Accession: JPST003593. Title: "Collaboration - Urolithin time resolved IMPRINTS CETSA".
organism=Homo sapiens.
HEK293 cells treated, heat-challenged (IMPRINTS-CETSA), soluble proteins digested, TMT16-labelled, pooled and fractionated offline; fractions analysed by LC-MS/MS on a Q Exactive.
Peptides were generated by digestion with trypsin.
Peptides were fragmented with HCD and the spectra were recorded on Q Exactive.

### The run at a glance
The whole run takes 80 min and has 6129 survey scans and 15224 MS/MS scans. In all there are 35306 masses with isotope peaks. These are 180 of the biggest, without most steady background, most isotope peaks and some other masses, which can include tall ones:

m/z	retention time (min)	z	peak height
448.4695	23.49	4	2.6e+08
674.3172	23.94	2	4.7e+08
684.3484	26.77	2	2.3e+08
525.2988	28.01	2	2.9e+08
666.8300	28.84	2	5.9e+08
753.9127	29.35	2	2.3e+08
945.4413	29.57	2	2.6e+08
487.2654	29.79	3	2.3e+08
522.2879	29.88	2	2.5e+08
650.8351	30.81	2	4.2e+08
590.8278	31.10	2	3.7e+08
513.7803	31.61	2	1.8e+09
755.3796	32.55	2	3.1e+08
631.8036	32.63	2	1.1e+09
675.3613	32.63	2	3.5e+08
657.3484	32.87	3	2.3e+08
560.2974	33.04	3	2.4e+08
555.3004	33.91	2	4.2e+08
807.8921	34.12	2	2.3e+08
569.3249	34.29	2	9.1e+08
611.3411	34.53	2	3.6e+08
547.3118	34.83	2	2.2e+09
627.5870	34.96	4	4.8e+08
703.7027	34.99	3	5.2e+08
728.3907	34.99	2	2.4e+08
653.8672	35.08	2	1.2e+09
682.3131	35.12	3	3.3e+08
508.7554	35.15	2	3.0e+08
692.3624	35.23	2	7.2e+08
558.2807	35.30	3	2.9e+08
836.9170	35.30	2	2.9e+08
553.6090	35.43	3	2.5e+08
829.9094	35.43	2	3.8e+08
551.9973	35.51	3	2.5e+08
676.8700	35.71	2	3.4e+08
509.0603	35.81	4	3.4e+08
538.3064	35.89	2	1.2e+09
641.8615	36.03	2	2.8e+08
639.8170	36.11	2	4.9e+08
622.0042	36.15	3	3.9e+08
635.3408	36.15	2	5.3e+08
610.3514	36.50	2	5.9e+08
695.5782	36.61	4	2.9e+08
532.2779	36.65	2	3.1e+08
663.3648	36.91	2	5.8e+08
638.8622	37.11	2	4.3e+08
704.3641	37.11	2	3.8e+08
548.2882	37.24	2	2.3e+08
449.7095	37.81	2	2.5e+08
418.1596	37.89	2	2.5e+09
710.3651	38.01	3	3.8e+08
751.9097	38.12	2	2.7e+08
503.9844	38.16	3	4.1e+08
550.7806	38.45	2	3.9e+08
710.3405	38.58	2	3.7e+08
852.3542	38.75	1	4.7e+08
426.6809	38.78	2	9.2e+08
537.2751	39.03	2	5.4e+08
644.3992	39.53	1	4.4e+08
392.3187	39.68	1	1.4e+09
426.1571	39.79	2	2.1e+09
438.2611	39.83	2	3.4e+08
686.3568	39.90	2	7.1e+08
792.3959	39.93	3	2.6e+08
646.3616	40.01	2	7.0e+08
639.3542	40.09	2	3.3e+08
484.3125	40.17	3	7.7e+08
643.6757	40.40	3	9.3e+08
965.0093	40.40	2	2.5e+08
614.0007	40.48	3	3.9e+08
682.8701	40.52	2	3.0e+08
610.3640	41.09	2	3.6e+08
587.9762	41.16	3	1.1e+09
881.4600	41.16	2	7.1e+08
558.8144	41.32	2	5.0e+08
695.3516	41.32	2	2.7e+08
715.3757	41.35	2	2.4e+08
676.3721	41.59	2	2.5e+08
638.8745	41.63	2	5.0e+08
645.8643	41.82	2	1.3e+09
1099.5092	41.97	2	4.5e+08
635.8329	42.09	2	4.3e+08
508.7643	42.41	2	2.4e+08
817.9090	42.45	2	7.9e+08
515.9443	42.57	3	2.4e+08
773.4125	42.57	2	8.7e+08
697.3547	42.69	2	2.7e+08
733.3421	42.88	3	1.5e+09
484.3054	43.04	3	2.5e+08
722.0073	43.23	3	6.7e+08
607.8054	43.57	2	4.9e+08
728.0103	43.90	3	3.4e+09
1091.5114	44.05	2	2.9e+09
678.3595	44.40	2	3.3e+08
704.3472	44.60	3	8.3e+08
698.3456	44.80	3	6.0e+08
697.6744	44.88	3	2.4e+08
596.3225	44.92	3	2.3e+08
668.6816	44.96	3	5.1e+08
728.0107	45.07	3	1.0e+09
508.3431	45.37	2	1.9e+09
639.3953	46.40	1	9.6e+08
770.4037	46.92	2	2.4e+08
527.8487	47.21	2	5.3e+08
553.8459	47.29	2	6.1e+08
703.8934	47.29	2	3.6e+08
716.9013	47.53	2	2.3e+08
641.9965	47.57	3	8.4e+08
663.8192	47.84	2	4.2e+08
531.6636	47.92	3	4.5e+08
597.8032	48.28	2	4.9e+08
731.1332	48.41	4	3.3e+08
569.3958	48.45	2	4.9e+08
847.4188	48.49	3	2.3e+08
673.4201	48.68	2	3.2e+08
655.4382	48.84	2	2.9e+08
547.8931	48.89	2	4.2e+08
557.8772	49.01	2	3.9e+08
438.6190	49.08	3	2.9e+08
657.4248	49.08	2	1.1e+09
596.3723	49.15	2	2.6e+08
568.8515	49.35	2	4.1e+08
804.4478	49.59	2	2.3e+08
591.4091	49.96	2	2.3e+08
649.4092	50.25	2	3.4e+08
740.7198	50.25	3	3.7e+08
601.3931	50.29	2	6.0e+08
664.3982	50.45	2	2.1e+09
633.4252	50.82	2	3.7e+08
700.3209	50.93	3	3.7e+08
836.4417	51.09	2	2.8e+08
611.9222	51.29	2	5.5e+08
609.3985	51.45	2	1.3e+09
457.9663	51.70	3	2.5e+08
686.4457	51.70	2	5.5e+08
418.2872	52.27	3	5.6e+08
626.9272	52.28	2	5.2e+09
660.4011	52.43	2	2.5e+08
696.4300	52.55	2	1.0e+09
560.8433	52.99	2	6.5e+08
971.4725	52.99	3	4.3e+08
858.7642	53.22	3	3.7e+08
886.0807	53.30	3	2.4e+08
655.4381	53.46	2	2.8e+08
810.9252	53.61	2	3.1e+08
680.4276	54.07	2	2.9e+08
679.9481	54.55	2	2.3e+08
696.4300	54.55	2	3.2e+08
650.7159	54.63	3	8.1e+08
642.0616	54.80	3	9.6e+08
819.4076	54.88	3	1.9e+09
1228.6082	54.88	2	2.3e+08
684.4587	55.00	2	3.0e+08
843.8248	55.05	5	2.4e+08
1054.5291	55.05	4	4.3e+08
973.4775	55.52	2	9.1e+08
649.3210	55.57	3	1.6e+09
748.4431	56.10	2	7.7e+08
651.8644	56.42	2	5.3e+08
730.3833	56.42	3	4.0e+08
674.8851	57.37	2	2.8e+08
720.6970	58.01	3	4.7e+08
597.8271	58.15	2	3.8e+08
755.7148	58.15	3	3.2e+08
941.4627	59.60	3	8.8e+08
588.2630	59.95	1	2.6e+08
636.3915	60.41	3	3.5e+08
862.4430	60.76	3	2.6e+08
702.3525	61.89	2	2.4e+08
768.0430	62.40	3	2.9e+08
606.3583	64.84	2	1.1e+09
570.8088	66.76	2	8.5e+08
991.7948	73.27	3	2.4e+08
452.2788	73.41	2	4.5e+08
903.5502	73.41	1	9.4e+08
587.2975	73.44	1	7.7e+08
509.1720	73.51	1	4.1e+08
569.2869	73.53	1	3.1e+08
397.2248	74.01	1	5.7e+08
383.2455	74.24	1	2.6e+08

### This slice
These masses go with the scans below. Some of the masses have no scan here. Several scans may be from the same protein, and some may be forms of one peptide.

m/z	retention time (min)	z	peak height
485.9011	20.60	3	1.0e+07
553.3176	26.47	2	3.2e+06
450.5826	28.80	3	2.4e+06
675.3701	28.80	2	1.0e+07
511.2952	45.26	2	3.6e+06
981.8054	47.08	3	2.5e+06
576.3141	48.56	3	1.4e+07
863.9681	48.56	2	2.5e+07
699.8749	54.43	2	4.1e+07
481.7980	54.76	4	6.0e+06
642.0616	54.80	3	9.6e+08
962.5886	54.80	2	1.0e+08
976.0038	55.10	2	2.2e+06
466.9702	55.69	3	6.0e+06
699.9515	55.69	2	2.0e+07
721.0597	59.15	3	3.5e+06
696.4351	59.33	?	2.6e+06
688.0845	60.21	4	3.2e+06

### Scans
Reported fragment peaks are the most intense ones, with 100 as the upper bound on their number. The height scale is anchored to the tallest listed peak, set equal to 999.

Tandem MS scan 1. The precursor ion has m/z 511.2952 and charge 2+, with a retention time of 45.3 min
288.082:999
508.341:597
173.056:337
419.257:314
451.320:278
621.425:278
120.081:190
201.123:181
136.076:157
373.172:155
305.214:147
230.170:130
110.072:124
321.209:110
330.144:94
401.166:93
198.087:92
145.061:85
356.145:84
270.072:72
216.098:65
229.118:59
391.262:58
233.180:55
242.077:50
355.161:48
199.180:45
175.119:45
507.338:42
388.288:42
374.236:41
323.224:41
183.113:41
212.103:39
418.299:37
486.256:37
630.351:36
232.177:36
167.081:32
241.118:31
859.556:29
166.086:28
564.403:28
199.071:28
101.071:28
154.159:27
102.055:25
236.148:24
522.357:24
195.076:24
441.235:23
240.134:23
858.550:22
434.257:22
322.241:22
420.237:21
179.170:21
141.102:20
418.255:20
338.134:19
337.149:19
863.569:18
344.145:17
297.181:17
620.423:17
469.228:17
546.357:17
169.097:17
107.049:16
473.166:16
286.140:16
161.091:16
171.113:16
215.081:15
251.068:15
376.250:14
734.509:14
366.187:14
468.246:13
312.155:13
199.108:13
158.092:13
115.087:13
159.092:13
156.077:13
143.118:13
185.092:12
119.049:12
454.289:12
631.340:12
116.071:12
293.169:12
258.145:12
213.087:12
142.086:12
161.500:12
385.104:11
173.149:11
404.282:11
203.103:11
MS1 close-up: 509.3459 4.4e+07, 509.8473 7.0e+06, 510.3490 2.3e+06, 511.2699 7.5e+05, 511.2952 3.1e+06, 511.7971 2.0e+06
Ions assigned: [(451.320, "y1"), (508.341, "y2"), (621.425, "y3"), (734.509, "y4"), (173.056, "b2"), (288.082, "b3"), (401.166, "b4"), (270.072, "b3-H2O"), (145.061, "a2"), (373.172, "a4"), (143.118, "LG-CO internal"), (171.113, "LG internal"), (201.123, "DI-CO internal"), (229.118, "DI internal"), (286.140, "GDI internal"), (305.214, "tag ion")]
Peptide: DGDILGK[TMTpro]
Confidence: 0.95
From: 10 kDa heat shock protein, mitochondrial (HSPE1, P61604) (or a close relative)

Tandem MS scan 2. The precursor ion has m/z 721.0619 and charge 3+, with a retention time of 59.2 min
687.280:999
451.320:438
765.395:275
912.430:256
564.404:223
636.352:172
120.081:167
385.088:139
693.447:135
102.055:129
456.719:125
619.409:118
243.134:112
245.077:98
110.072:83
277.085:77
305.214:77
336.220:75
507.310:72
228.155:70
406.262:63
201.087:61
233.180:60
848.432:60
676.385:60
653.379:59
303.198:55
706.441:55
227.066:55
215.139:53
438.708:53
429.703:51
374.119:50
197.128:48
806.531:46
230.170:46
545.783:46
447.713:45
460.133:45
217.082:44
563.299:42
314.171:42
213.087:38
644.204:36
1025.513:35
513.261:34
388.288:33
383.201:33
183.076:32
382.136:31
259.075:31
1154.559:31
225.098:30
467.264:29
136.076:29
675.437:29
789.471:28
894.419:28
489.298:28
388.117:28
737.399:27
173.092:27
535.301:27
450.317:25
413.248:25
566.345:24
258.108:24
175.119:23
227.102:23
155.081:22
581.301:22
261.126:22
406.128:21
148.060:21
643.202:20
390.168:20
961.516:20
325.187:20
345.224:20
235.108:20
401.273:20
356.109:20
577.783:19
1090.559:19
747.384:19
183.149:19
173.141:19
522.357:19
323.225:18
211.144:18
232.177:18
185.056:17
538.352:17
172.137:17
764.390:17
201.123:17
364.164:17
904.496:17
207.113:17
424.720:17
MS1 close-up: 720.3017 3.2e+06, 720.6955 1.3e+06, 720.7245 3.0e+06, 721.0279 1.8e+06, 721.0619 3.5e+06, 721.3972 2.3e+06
Ions assigned: [(451.320, "y1"), (564.404, "y2"), (693.447, "y3"), (806.531, "y4"), (406.262, "b1"), (507.310, "b2"), (636.352, "b3"), (765.395, "b4"), (912.430, "b5"), (1025.513, "b6"), (1154.559, "b7"), (675.437, "y3-H2O"), (489.298, "b2-H2O"), (747.384, "b4-H2O"), (848.432, "b5-CH4SO"), (894.419, "b5-H2O"), (961.516, "b6-CH4SO"), (1090.559, "b7-CH4SO"), (737.399, "a4"), (314.171, "LEA internal"), (388.117, "EEM[Oxidation]-H2O internal"), (390.168, "EM[Oxidation]L internal"), (406.128, "EEM[Oxidation] internal"), (102.055, "imm. E"), (305.214, "tag ion")]
Peptide: [TMTpro]-TTEEM[Oxidation]LEAELELK[TMTpro] as its M+1 isotope
Confidence: 0.99
From: Eukaryotic translation initiation factor 4 gamma 3 (EIF4G3, O43432)

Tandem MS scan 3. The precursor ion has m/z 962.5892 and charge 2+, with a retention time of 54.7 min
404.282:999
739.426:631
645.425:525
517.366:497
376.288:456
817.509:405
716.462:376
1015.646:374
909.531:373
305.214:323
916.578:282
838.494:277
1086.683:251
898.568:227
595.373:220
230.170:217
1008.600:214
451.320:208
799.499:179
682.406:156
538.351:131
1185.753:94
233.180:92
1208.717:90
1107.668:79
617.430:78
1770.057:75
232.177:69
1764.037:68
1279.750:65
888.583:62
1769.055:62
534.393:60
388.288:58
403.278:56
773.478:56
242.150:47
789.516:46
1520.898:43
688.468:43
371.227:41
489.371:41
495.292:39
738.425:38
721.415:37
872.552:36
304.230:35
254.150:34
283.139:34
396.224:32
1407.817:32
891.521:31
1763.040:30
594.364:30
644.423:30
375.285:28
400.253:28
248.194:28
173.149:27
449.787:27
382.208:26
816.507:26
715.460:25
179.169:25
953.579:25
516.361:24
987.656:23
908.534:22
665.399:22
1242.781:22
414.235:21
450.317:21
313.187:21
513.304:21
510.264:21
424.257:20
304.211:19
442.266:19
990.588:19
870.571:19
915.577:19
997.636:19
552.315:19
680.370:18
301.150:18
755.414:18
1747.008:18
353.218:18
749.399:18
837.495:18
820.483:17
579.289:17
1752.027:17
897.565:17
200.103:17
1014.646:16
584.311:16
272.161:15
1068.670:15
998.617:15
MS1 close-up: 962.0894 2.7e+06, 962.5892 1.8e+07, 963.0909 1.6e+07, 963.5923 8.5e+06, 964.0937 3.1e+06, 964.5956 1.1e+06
Ions assigned: [(451.320, "y1"), (538.351, "y2"), (595.373, "y3"), (682.406, "y4"), (739.426, "y5"), (838.494, "y6"), (909.531, "y7"), (1008.600, "y8"), (1107.668, "y9"), (1208.717, "y10"), (1279.750, "y11"), (1407.817, "y12"), (1520.898, "y13"), (404.282, "b1"), (517.366, "b2"), (645.425, "b3"), (716.462, "b4"), (817.509, "b5"), (916.578, "b6"), (1015.646, "b7"), (1086.683, "b8"), (1185.753, "b9"), (1242.781, "b10"), (721.415, "y5-H2O"), (820.483, "y6-H2O"), (891.521, "y7-H2O"), (990.588, "y8-H2O"), (799.499, "b5-H2O"), (898.568, "b6-H2O"), (997.636, "b7-H2O"), (998.617, "b7-NH3"), (1068.670, "b8-H2O"), (376.288, "a1"), (489.371, "a2"), (617.430, "a3"), (688.468, "a4"), (789.516, "a5"), (888.583, "a6"), (987.656, "a7"), (953.579, "p-H2O^2+"), (200.103, "QA internal"), (242.150, "LQ internal"), (254.150, "ATV-H2O internal"), (272.161, "ATV internal"), (283.139, "QAT-H2O internal"), (301.150, "QAT internal"), (313.187, "LQA internal"), (371.227, "ATVV internal"), (414.235, "LQAT internal"), (305.214, "tag ion")]
Peptide: [TMTpro]-VLQATVVAVGSGSK[TMTpro]
Confidence: 0.99
From: 10 kDa heat shock protein, mitochondrial (HSPE1, P61604)

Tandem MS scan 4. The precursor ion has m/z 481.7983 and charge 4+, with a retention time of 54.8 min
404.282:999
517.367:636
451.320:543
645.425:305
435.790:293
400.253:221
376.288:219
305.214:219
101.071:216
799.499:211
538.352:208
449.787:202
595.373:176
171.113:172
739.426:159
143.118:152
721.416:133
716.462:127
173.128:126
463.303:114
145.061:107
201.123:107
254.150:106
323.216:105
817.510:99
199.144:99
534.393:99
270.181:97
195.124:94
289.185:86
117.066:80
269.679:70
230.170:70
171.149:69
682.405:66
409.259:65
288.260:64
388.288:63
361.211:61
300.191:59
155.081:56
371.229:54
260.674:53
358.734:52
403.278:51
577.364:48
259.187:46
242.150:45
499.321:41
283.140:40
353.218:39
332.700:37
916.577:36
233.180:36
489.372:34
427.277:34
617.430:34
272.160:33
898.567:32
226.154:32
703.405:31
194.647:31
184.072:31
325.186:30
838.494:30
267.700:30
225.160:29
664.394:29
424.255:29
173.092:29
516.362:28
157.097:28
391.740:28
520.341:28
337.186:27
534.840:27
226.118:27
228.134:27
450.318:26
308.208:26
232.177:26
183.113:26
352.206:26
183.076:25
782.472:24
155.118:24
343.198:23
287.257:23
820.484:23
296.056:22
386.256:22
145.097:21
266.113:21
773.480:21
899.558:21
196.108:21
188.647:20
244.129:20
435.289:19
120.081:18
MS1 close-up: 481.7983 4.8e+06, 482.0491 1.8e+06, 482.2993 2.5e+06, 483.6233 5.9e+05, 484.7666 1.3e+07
The same neutral mass as scan 3, at another charge and at about the same time. Shared peaks include that scan's b5, b6, y1, y2, y3, y4, y5 and y6.
Ions assigned: [(451.320, "y1"), (538.352, "y2"), (269.679, "y2^2+"), (595.373, "y3"), (682.405, "y4"), (739.426, "y5"), (838.494, "y6"), (404.282, "b1"), (517.367, "b2"), (645.425, "b3"), (716.462, "b4"), (817.510, "b5"), (916.577, "b6"), (520.341, "y2-H2O"), (260.674, "y2-H2O^2+"), (577.364, "y3-H2O"), (289.185, "y3-H2O^2+"), (664.394, "y4-H2O"), (332.700, "y4-H2O^2+"), (721.416, "y5-H2O"), (361.211, "y5-H2O^2+"), (820.484, "y6-H2O"), (799.499, "b5-H2O"), (898.567, "b6-H2O"), (899.558, "b6-NH3"), (376.288, "a1"), (489.372, "a2"), (617.430, "a3"), (117.066, "GS-CO internal"), (143.118, "VA-CO internal"), (145.061, "GS internal"), (145.097, "AT-CO internal"), (155.081, "AT-H2O internal"), (157.097, "VG internal"), (171.113, "VA internal"), (171.149, "VV-CO internal"), (173.092, "AT internal"), (173.128, "TV-CO internal"), (183.113, "TV-H2O internal"), (199.144, "VV internal"), (201.123, "TV internal"), (226.118, "VGS-H2O internal"), (228.134, "AVG internal"), (242.150, "LQ internal"), (244.129, "VGS internal"), (254.150, "ATV-H2O internal"), (270.181, "VVA internal"), (272.160, "ATV internal"), (300.191, "TVV internal"), (371.229, "ATVV internal"), (101.071, "imm. Q"), (305.214, "tag ion")]
Peptide: [TMTpro]-VLQATVVAVGSGSK[TMTpro]
Confidence: 0.99
From: 10 kDa heat shock protein, mitochondrial (HSPE1, P61604)

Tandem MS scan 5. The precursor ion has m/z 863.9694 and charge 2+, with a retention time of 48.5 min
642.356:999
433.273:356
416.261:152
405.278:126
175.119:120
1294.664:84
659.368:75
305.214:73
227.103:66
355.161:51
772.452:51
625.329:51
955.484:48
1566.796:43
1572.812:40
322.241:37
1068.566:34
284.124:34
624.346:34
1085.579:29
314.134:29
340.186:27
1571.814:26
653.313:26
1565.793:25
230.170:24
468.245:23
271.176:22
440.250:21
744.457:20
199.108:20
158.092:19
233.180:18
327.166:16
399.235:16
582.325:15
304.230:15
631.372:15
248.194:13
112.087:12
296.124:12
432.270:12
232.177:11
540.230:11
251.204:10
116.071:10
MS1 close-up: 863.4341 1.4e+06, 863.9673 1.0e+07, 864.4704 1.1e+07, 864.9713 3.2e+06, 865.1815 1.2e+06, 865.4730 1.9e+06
Ions assigned: [(175.119, "y1"), (416.261, "y4"), (642.356, "y6"), (955.484, "y9"), (1068.566, "y10"), (1294.664, "y12"), (433.273, "b1"), (659.368, "b3"), (772.452, "b4"), (1085.579, "b7"), (158.092, "y1-NH3"), (271.176, "y2-NH3"), (399.235, "y4-NH3"), (624.346, "y6-H2O"), (625.329, "y6-NH3"), (405.278, "a1"), (631.372, "a3"), (744.457, "a4"), (199.108, "PT internal"), (227.103, "PE internal"), (284.124, "PEG internal"), (296.124, "PTD-H2O internal"), (314.134, "PTD internal"), (340.186, "PEL internal"), (355.161, "PEGA internal"), (468.245, "PEGAL internal"), (540.230, "PTDPE internal"), (653.313, "PELPTD internal"), (112.087, "imm. R-NH3"), (305.214, "tag ion")]
Peptide: [TMTpro]-QPELPTDPEGALR
Confidence: 0.99
From: Protein phosphatase 1F (PPM1F, P49593)

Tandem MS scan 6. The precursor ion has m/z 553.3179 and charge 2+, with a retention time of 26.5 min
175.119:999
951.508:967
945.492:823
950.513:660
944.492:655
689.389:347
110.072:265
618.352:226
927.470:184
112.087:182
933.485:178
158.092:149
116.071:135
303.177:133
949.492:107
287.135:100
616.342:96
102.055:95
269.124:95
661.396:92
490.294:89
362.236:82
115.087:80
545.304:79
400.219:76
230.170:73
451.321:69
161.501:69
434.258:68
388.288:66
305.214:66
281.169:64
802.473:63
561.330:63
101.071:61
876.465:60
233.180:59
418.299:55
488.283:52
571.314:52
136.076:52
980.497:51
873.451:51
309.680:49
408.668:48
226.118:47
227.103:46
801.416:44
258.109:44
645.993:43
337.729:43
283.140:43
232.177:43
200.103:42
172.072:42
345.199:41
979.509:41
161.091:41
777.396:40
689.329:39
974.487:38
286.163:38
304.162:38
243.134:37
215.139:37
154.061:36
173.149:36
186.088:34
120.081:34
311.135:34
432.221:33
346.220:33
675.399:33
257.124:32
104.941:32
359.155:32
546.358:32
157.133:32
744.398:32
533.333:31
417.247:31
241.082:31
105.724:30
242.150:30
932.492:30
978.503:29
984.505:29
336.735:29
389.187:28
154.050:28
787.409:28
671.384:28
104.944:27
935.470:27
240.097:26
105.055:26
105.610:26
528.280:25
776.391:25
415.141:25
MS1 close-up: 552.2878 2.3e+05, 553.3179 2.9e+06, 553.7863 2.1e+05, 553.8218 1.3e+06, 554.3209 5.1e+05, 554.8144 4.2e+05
Ions assigned: [(175.119, "y1"), (304.162, "y2"), (417.247, "y3"), (488.283, "y4"), (545.304, "y5"), (616.342, "y6"), (744.398, "y7"), (362.236, "b1"), (490.294, "b2"), (561.330, "b3"), (618.352, "b4"), (689.389, "b5"), (802.473, "b6"), (158.092, "y1-NH3"), (287.135, "y2-NH3"), (400.219, "y3-NH3"), (528.280, "y5-NH3"), (671.384, "b5-H2O"), (533.333, "a3"), (661.396, "a5"), (200.103, "AGA internal"), (242.150, "GAL internal"), (257.124, "QAG internal"), (101.071, "imm. Q"), (102.055, "imm. E"), (112.087, "imm. R-NH3"), (305.214, "tag ion")]
Peptide: [TMTpro]-GQAGALER
Confidence: 0.99
From: Threonine--tRNA ligase, mitochondrial (TARS2, Q9BW92)

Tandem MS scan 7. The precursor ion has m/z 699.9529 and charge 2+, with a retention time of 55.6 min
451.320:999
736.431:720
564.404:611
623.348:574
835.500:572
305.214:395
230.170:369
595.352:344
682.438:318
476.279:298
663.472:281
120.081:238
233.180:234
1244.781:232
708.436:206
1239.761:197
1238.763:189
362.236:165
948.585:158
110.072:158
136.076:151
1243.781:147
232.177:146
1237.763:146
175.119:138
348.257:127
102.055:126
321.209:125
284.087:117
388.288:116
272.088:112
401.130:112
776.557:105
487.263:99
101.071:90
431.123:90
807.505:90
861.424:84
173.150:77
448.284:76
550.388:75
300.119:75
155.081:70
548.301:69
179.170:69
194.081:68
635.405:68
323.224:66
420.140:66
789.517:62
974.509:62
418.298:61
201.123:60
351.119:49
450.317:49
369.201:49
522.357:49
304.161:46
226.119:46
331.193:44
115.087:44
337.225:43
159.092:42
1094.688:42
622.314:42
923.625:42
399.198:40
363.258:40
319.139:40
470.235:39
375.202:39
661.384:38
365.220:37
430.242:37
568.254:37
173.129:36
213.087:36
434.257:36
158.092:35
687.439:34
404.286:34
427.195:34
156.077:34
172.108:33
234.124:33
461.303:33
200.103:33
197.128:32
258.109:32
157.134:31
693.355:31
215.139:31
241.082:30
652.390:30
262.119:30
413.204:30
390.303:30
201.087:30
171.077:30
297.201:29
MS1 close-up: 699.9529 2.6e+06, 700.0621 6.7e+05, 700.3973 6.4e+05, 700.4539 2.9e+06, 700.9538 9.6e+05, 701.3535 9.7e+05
Ions assigned: [(451.320, "y1"), (564.404, "y2"), (663.472, "y3"), (776.557, "y4"), (923.625, "y5"), (362.236, "b1"), (476.279, "b2"), (623.348, "b3"), (736.431, "b4"), (835.500, "b5"), (948.585, "b6"), (448.284, "a2"), (595.352, "a3"), (708.436, "a4"), (807.505, "a5"), (234.124, "NF-CO internal"), (262.119, "NF internal"), (375.202, "NFL internal"), (120.081, "imm. F"), (305.214, "tag ion")]
Peptide: [TMTpro]-GNFLVLK[TMTpro]
Confidence: 0.99
From: Zinc phosphodiesterase ELAC protein 2 (ELAC2, Q9BQ52)

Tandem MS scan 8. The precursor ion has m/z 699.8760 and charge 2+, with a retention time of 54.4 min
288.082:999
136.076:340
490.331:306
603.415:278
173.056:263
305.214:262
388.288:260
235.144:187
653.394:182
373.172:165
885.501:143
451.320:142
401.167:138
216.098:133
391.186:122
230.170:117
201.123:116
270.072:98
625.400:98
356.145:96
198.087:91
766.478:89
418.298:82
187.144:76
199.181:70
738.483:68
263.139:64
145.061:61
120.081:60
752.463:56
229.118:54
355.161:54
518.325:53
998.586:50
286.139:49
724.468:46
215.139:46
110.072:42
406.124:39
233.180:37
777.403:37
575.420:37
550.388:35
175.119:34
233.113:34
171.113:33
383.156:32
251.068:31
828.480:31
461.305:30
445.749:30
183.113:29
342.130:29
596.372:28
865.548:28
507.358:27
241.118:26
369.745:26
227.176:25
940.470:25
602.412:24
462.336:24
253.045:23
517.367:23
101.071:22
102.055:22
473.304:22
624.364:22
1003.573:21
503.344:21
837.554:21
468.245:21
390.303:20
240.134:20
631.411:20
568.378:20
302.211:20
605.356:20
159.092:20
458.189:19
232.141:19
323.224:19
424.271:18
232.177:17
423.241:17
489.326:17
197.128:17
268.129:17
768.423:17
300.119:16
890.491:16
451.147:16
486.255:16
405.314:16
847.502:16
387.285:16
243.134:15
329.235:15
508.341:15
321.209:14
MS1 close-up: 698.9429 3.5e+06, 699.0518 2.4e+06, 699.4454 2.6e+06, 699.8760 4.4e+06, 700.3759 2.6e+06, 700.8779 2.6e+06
Compared with scan 1, this peptide measures about 377.16 Da heavier. The peaks in common include scan 1's b2, b3 and b4. Shifted by that mass: that scan's y1 to 828.480 (y4 here), y2 to 885.501 (y5 here), y3 to 998.586 (y6 here).
Ions assigned: [(233.113, "y2"), (828.480, "y4"), (885.501, "y5"), (998.586, "y6"), (173.056, "b2"), (288.082, "b3"), (401.167, "b4"), (1003.573, "b7"), (270.072, "b3-H2O"), (383.156, "b4-H2O"), (145.061, "a2"), (373.172, "a4"), (286.139, "GDI internal"), (603.415, "LGK[TMTpro] internal"), (653.394, "GK[TMTpro]Y internal"), (752.463, "GK[TMTpro]YV internal"), (766.478, "LGK[TMTpro]Y internal"), (136.076, "imm. Y"), (305.214, "tag ion")]
Peptide: DGDILGK[TMTpro]YVD
Confidence: 0.99
From: 10 kDa heat shock protein, mitochondrial (HSPE1, P61604)

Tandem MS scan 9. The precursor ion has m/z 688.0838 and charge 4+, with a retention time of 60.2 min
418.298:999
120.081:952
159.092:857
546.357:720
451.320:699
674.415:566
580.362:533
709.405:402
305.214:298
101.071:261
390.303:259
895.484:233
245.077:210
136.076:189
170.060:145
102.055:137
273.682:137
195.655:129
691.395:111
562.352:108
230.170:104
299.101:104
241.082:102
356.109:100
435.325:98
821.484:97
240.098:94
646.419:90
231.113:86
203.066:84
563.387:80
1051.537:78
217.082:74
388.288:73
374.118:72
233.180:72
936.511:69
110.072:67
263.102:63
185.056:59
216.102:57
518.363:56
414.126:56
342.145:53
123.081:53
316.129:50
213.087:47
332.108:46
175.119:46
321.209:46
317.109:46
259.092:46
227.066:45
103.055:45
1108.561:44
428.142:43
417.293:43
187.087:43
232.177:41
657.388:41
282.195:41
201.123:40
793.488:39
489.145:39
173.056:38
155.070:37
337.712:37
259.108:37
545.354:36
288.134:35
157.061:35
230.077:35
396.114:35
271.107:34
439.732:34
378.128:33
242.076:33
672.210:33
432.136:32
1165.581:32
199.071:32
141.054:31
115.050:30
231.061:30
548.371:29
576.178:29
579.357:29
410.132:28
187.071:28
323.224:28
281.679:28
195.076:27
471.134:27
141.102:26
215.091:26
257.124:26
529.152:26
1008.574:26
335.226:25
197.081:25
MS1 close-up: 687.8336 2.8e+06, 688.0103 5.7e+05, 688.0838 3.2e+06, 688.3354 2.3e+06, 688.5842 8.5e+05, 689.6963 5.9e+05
Ions assigned: [(451.320, "y1"), (580.362, "y2"), (709.405, "y3"), (895.484, "y4"), (1008.574, "y5"), (418.298, "b1"), (546.357, "b2"), (674.415, "b3"), (821.484, "b4"), (936.511, "b5"), (1051.537, "b6"), (1108.561, "b7"), (1165.581, "b8"), (562.352, "y2-H2O"), (281.679, "y2-H2O^2+"), (691.395, "y3-H2O"), (439.732, "y4-NH3^2+"), (657.388, "b3-NH3"), (390.303, "a1"), (518.363, "a2"), (646.419, "a3"), (793.488, "a4"), (115.050, "GG internal"), (173.056, "DG internal"), (185.056, "SD-H2O internal"), (203.066, "SD internal"), (217.082, "DE-CO internal"), (227.066, "DE-H2O internal"), (230.077, "DGG internal"), (231.061, "DD internal"), (241.082, "EE-H2O internal"), (245.077, "DE internal"), (257.124, "QQ internal"), (259.092, "EE internal"), (263.102, "FD internal"), (288.134, "WE-CO internal"), (316.129, "WE internal"), (317.109, "DGGS internal"), (332.108, "SDE internal"), (356.109, "DEE-H2O internal"), (374.118, "DEE internal"), (378.128, "FDD internal"), (489.145, "DEED internal"), (101.071, "imm. Q"), (102.055, "imm. E"), (120.081, "imm. F"), (159.092, "imm. W"), (305.214, "tag ion")]
Peptide: [TMTpro]-IQQFDDGGSDEEDIWEEK[TMTpro] as its M+1 isotope
Confidence: 0.99
From: Serine/threonine-protein phosphatase 6 regulatory subunit 3 (PPP6R3, Q5H9R7)

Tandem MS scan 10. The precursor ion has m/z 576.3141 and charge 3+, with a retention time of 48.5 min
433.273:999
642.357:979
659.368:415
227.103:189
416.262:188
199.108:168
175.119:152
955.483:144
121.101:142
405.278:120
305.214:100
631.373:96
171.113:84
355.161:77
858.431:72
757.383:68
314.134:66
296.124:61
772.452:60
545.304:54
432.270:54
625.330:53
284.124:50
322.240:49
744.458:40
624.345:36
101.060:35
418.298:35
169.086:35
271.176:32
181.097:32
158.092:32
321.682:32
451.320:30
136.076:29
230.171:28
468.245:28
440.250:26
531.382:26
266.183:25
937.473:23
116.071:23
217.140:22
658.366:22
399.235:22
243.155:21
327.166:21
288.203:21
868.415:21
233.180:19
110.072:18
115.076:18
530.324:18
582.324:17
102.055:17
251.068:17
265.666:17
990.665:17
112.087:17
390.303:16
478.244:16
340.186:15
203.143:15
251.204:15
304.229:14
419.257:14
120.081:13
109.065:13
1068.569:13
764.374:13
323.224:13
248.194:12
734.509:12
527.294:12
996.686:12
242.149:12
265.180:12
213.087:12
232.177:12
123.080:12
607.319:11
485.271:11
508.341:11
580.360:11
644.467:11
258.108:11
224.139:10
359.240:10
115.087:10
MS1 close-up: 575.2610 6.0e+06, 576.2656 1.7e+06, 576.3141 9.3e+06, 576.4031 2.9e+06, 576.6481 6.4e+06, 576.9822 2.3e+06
Same neutral mass as scan 5, in a different charge state and at about the same time. Recurring here: that scan's b1, b3, b4, y1, y4, y6, y9 and y10.
Ions assigned: [(175.119, "y1"), (288.203, "y2"), (359.240, "y3"), (416.262, "y4"), (545.304, "y5"), (642.357, "y6"), (321.682, "y6^2+"), (757.383, "y7"), (858.431, "y8"), (955.483, "y9"), (478.244, "y9^2+"), (1068.569, "y10"), (433.273, "b1"), (530.324, "b2"), (659.368, "b3"), (772.452, "b4"), (158.092, "y1-NH3"), (271.176, "y2-NH3"), (399.235, "y4-NH3"), (527.294, "y5-H2O"), (624.345, "y6-H2O"), (625.330, "y6-NH3"), (937.473, "y9-H2O"), (405.278, "a1"), (631.373, "a3"), (744.458, "a4"), (171.113, "PT-CO internal"), (181.097, "PT-H2O internal"), (199.108, "PT internal"), (213.087, "DP internal"), (227.103, "PE internal"), (242.149, "GAL internal"), (258.108, "EGA internal"), (284.124, "PEG internal"), (296.124, "PTD-H2O internal"), (314.134, "PTD internal"), (340.186, "PEL internal"), (355.161, "PEGA internal"), (468.245, "PEGAL internal"), (102.055, "imm. E"), (112.087, "imm. R-NH3"), (305.214, "tag ion")]
Peptide: [TMTpro]-QPELPTDPEGALR
Confidence: 0.99
From: Protein phosphatase 1F (PPM1F, P49593)

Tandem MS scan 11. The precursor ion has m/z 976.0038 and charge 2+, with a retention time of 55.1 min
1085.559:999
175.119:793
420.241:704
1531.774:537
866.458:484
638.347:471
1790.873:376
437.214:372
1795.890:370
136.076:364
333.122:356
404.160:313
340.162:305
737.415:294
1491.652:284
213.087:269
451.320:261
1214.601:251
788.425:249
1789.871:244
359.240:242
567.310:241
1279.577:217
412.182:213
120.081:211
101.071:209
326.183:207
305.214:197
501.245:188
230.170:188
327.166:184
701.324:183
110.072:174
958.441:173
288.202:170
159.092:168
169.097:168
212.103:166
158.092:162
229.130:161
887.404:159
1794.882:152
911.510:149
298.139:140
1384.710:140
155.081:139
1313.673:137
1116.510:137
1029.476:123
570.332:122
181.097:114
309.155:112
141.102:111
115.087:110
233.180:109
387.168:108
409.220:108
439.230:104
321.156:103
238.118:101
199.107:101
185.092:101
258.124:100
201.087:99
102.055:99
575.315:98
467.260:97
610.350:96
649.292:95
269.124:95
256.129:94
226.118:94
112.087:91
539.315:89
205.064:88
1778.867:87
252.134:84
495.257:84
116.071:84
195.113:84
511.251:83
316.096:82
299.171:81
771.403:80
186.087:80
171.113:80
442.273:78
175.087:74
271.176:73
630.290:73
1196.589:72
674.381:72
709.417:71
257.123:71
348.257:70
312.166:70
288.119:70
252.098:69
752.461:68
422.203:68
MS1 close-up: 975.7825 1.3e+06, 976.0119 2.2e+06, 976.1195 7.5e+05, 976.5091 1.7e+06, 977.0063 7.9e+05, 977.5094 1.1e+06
Ions assigned: [(175.119, "y1"), (288.202, "y2"), (359.240, "y3"), (575.315, "y5"), (674.381, "y6"), (788.425, "y7"), (1085.559, "y10"), (1214.601, "y11"), (1313.673, "y12"), (1384.710, "y13"), (1531.774, "y14"), (420.241, "b1"), (567.310, "b2"), (638.347, "b3"), (737.415, "b4"), (866.458, "b5"), (158.092, "y1-NH3"), (271.176, "y2-NH3"), (771.403, "y7-NH3"), (1196.589, "y11-H2O"), (539.315, "a2"), (610.350, "a3"), (709.417, "a4"), (288.119, "SEA internal"), (298.139, "EPA internal"), (412.182, "PAEN internal"), (511.251, "PAENV internal"), (102.055, "imm. E"), (112.087, "imm. R-NH3"), (120.081, "imm. F"), (305.214, "tag ion")]
Peptide: [TMTpro]-DFAVEPAENVSEALR
Confidence: 0.99
From: NHS-like protein 1 (NHSL1, Q5SYE7)

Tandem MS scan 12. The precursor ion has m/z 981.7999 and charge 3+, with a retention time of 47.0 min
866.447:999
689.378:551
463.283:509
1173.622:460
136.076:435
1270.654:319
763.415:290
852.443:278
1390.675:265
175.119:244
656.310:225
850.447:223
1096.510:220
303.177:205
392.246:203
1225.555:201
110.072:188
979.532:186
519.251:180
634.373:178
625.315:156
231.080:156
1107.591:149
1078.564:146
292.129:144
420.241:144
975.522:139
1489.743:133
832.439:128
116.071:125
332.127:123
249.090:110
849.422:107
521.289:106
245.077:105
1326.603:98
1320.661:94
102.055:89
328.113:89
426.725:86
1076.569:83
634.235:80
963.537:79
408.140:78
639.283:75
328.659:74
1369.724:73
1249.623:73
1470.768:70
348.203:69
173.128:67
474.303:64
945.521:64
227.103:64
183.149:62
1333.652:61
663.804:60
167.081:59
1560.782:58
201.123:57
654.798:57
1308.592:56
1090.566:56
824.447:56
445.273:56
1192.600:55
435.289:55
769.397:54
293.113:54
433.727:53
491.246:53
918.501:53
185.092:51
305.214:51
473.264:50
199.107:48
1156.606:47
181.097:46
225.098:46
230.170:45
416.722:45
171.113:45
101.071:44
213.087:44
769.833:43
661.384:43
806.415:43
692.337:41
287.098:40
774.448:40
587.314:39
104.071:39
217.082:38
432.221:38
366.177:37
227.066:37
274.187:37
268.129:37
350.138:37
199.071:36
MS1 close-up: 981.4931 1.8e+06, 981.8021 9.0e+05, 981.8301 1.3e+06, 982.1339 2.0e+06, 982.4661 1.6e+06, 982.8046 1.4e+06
Ions assigned: [(175.119, "y1"), (303.177, "y2"), (432.221, "y3"), (519.251, "y4"), (656.310, "y5"), (328.659, "y5^2+"), (769.397, "y6"), (866.447, "y7"), (433.727, "y7^2+"), (979.532, "y8"), (1107.591, "y9"), (1270.654, "y10"), (1369.724, "y11"), (1470.768, "y12"), (392.246, "b1"), (463.283, "b2"), (689.378, "b4"), (852.443, "b5"), (1096.510, "b7"), (1225.555, "b8"), (1326.603, "b9"), (639.283, "y5-NH3"), (849.422, "y7-NH3"), (1090.566, "y9-NH3"), (445.273, "b2-H2O"), (1308.592, "b9-H2O"), (435.289, "a2"), (661.384, "a4"), (824.447, "a5"), (173.128, "TV-CO internal"), (199.071, "SE-H2O internal"), (199.107, "PE-CO internal"), (201.123, "TV internal"), (217.082, "SE internal"), (225.098, "HS internal"), (227.066, "ED-H2O internal"), (227.103, "PE internal"), (231.080, "TM[Oxidation]-H2O internal"), (245.077, "ED internal"), (249.090, "TM[Oxidation] internal"), (292.129, "YQ internal"), (293.113, "EY internal"), (332.127, "TM[Oxidation]T-H2O internal"), (348.203, "PIH internal"), (350.138, "TM[Oxidation]T internal"), (408.140, "YED internal"), (634.235, "PEYED internal"), (692.337, "PIHSEQ internal"), (101.071, "imm. Q"), (102.055, "imm. E"), (110.072, "imm. H"), (136.076, "imm. Y"), (305.214, "tag ion")]
Peptide: [TMTpro]-SAPEYEDETM[Oxidation]TVYQIPIHSEQR
Confidence: 0.99
From: Zinc phosphodiesterase ELAC protein 2 (ELAC2, Q9BQ52)

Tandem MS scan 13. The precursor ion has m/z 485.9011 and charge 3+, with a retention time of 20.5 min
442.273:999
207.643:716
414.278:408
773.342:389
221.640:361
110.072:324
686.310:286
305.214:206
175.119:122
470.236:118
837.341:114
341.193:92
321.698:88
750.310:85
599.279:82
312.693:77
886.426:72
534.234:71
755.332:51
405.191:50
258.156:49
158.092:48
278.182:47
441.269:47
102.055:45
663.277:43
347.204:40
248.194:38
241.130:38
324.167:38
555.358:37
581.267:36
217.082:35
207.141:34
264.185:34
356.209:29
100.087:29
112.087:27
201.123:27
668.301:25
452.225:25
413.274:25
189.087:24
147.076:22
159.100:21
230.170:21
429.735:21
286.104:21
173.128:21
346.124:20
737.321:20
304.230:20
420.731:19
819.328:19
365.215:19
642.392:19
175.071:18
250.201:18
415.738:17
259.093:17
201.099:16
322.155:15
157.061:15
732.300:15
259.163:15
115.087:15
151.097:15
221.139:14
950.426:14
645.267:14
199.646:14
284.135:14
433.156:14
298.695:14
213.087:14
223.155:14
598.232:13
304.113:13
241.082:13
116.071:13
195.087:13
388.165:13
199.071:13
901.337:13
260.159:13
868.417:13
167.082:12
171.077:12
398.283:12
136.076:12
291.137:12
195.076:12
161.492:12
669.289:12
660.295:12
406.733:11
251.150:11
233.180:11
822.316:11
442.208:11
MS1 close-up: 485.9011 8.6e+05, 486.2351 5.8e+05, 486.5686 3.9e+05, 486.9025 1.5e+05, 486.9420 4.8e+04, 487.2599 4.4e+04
Ions assigned: [(175.119, "y1"), (322.155, "y2"), (598.232, "y4"), (901.337, "y7"), (442.273, "b1"), (221.640, "b1^2+"), (555.358, "b2"), (278.182, "b2^2+"), (642.392, "b3"), (321.698, "b3^2+"), (365.215, "b4^2+"), (429.735, "b5^2+"), (158.092, "y1-NH3"), (258.156, "y2-CH4SO"), (405.191, "y3-CH4SO"), (534.234, "y4-CH4SO"), (663.277, "y5-CH4SO"), (750.310, "y6-CH4SO"), (837.341, "y7-CH4SO"), (950.426, "y8-CH4SO"), (312.693, "b3-H2O^2+"), (356.209, "b4-H2O^2+"), (420.731, "b5-H2O^2+"), (414.278, "a1"), (147.076, "SS-CO internal"), (157.061, "SS-H2O internal"), (173.128, "LS-CO internal"), (175.071, "SS internal"), (189.087, "SE-CO internal"), (199.071, "SE-H2O internal"), (201.123, "LS internal"), (217.082, "SE internal"), (241.082, "EE-H2O internal"), (259.093, "EE internal"), (286.104, "SSE-H2O internal"), (304.113, "SSE internal"), (346.124, "SEE internal"), (433.156, "SSEE internal"), (102.055, "imm. E"), (110.072, "imm. H"), (112.087, "imm. R-NH3"), (305.214, "tag ion")]
Peptide: [TMTpro]-HLSSEEM[Oxidation]M[Oxidation]R
Confidence: 0.98
From: Transcription elongation factor A protein-like 3 (TCEAL3, Q969E4) (or a close relative)

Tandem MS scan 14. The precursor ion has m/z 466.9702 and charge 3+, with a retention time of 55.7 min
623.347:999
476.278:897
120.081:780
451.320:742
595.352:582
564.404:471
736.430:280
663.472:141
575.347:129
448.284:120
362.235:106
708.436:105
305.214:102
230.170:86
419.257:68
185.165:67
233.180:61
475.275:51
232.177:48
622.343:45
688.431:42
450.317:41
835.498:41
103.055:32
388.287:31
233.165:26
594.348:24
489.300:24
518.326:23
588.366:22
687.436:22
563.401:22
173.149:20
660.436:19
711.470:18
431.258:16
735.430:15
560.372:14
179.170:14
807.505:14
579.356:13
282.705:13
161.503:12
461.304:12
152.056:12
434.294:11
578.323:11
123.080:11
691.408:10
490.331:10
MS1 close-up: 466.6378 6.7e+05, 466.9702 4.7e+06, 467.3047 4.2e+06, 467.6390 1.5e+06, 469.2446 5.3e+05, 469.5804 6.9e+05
The same neutral mass as scan 7, in a different charge state and at about the same time. Recurring here: scan 7's b1, b2, b3, b4, b5, y1, y2 and y3.
Ions assigned: [(451.320, "y1"), (564.404, "y2"), (282.705, "y2^2+"), (663.472, "y3"), (362.235, "b1"), (476.278, "b2"), (623.347, "b3"), (736.430, "b4"), (835.498, "b5"), (434.294, "y1-NH3"), (448.284, "a2"), (595.352, "a3"), (708.436, "a4"), (807.505, "a5"), (120.081, "imm. F"), (305.214, "tag ion")]
Peptide: [TMTpro]-GNFLVLK[TMTpro]
Confidence: 0.95
From: Zinc phosphodiesterase ELAC protein 2 (ELAC2, Q9BQ52)

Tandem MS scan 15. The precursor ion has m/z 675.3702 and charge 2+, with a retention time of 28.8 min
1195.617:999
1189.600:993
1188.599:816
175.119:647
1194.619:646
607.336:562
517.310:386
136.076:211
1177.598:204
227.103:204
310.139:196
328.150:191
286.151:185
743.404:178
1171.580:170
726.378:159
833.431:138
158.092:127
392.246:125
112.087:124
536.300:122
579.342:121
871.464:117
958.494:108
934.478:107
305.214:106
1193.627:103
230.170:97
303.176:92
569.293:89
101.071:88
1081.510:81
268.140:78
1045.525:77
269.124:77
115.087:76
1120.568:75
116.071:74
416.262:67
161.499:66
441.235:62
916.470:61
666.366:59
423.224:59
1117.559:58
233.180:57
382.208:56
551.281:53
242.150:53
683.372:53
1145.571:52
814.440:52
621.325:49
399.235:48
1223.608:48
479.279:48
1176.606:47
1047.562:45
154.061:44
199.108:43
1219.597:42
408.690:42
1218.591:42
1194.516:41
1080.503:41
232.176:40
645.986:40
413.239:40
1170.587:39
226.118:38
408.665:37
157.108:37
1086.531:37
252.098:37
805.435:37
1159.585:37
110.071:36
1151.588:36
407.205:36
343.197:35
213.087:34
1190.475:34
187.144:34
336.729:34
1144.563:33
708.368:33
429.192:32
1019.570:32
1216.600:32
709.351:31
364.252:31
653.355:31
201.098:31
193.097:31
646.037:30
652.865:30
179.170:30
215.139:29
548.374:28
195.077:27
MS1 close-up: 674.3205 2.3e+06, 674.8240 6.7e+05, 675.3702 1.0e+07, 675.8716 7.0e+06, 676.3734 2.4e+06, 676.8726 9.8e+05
Ions assigned: [(175.119, "y1"), (303.176, "y2"), (416.262, "y3"), (517.310, "y4"), (743.404, "y6"), (814.440, "y7"), (871.464, "y8"), (958.494, "y9"), (392.246, "b1"), (479.279, "b2"), (536.300, "b3"), (607.336, "b4"), (833.431, "b6"), (934.478, "b7"), (1047.562, "b8"), (157.108, "y1-H2O"), (158.092, "y1-NH3"), (286.151, "y2-NH3"), (399.235, "y3-NH3"), (726.378, "y6-NH3"), (916.470, "b7-H2O"), (364.252, "a1"), (579.342, "a4"), (805.435, "a6"), (1019.570, "a8"), (666.366, "p-H2O^2+"), (226.118, "GAP internal"), (310.139, "PET-H2O internal"), (328.150, "PET internal"), (343.197, "TLQ internal"), (441.235, "PETL internal"), (569.293, "PETLQ internal"), (101.071, "imm. Q"), (112.087, "imm. R-NH3"), (305.214, "tag ion")]
Peptide: [TMTpro]-SSGAPETLQR
Confidence: 0.99
From: Threonine--tRNA ligase, mitochondrial (TARS2, Q9BW92)

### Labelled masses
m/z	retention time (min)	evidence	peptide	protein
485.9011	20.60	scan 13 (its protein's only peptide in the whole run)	[TMTpro]-HLSSEEM[Oxidation]M[Oxidation]R	TCEAL3 (or a close relative) (rests on one peptide)
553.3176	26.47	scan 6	[TMTpro]-GQAGALER	TARS2
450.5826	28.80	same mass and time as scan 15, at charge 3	[TMTpro]-SSGAPETLQR	TARS2
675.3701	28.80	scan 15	[TMTpro]-SSGAPETLQR	TARS2
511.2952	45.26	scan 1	DGDILGK[TMTpro]	HSPE1 (or a close relative)
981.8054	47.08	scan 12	[TMTpro]-SAPEYEDETM[Oxidation]TVYQIPIHSEQR	ELAC2
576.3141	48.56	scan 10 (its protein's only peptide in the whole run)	[TMTpro]-QPELPTDPEGALR	PPM1F (rests on one peptide)
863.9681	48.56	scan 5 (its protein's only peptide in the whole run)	[TMTpro]-QPELPTDPEGALR	PPM1F (rests on one peptide)
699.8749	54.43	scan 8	DGDILGK[TMTpro]YVD	HSPE1
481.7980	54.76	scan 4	[TMTpro]-VLQATVVAVGSGSK[TMTpro]	HSPE1
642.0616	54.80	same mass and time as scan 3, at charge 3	[TMTpro]-VLQATVVAVGSGSK[TMTpro]	HSPE1
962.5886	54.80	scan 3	[TMTpro]-VLQATVVAVGSGSK[TMTpro]	HSPE1
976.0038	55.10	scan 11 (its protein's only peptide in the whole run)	[TMTpro]-DFAVEPAENVSEALR	NHSL1 (rests on one peptide)
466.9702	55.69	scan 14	[TMTpro]-GNFLVLK[TMTpro]	ELAC2
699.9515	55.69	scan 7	[TMTpro]-GNFLVLK[TMTpro]	ELAC2
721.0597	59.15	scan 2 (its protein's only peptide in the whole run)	[TMTpro]-TTEEM[Oxidation]LEAELELK[TMTpro] as its M+1 isotope	EIF4G3 (rests on one peptide)
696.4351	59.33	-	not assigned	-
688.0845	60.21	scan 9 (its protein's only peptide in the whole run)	[TMTpro]-IQQFDDGGSDEEDIWEEK[TMTpro] as its M+1 isotope	PPP6R3 (rests on one peptide)

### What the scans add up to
- Scans 1, 3, 4 and 8: 3 peptides of 10 kDa heat shock protein, mitochondrial (HSPE1, P61604). These scans cover residues 41-54 and 93-102 of its 102 residues. 1 of the peptides could also come from a close relative.
- Scans 6 and 15: 2 peptides of Threonine--tRNA ligase, mitochondrial (TARS2, Q9BW92). These scans cover residues 266-275 and 573-580 of its 718 residues.
- Scans 7, 12 and 14: 2 peptides of Zinc phosphodiesterase ELAC protein 2 (ELAC2, Q9BQ52). These scans cover residues 169-190 and 252-258 of its 826 residues.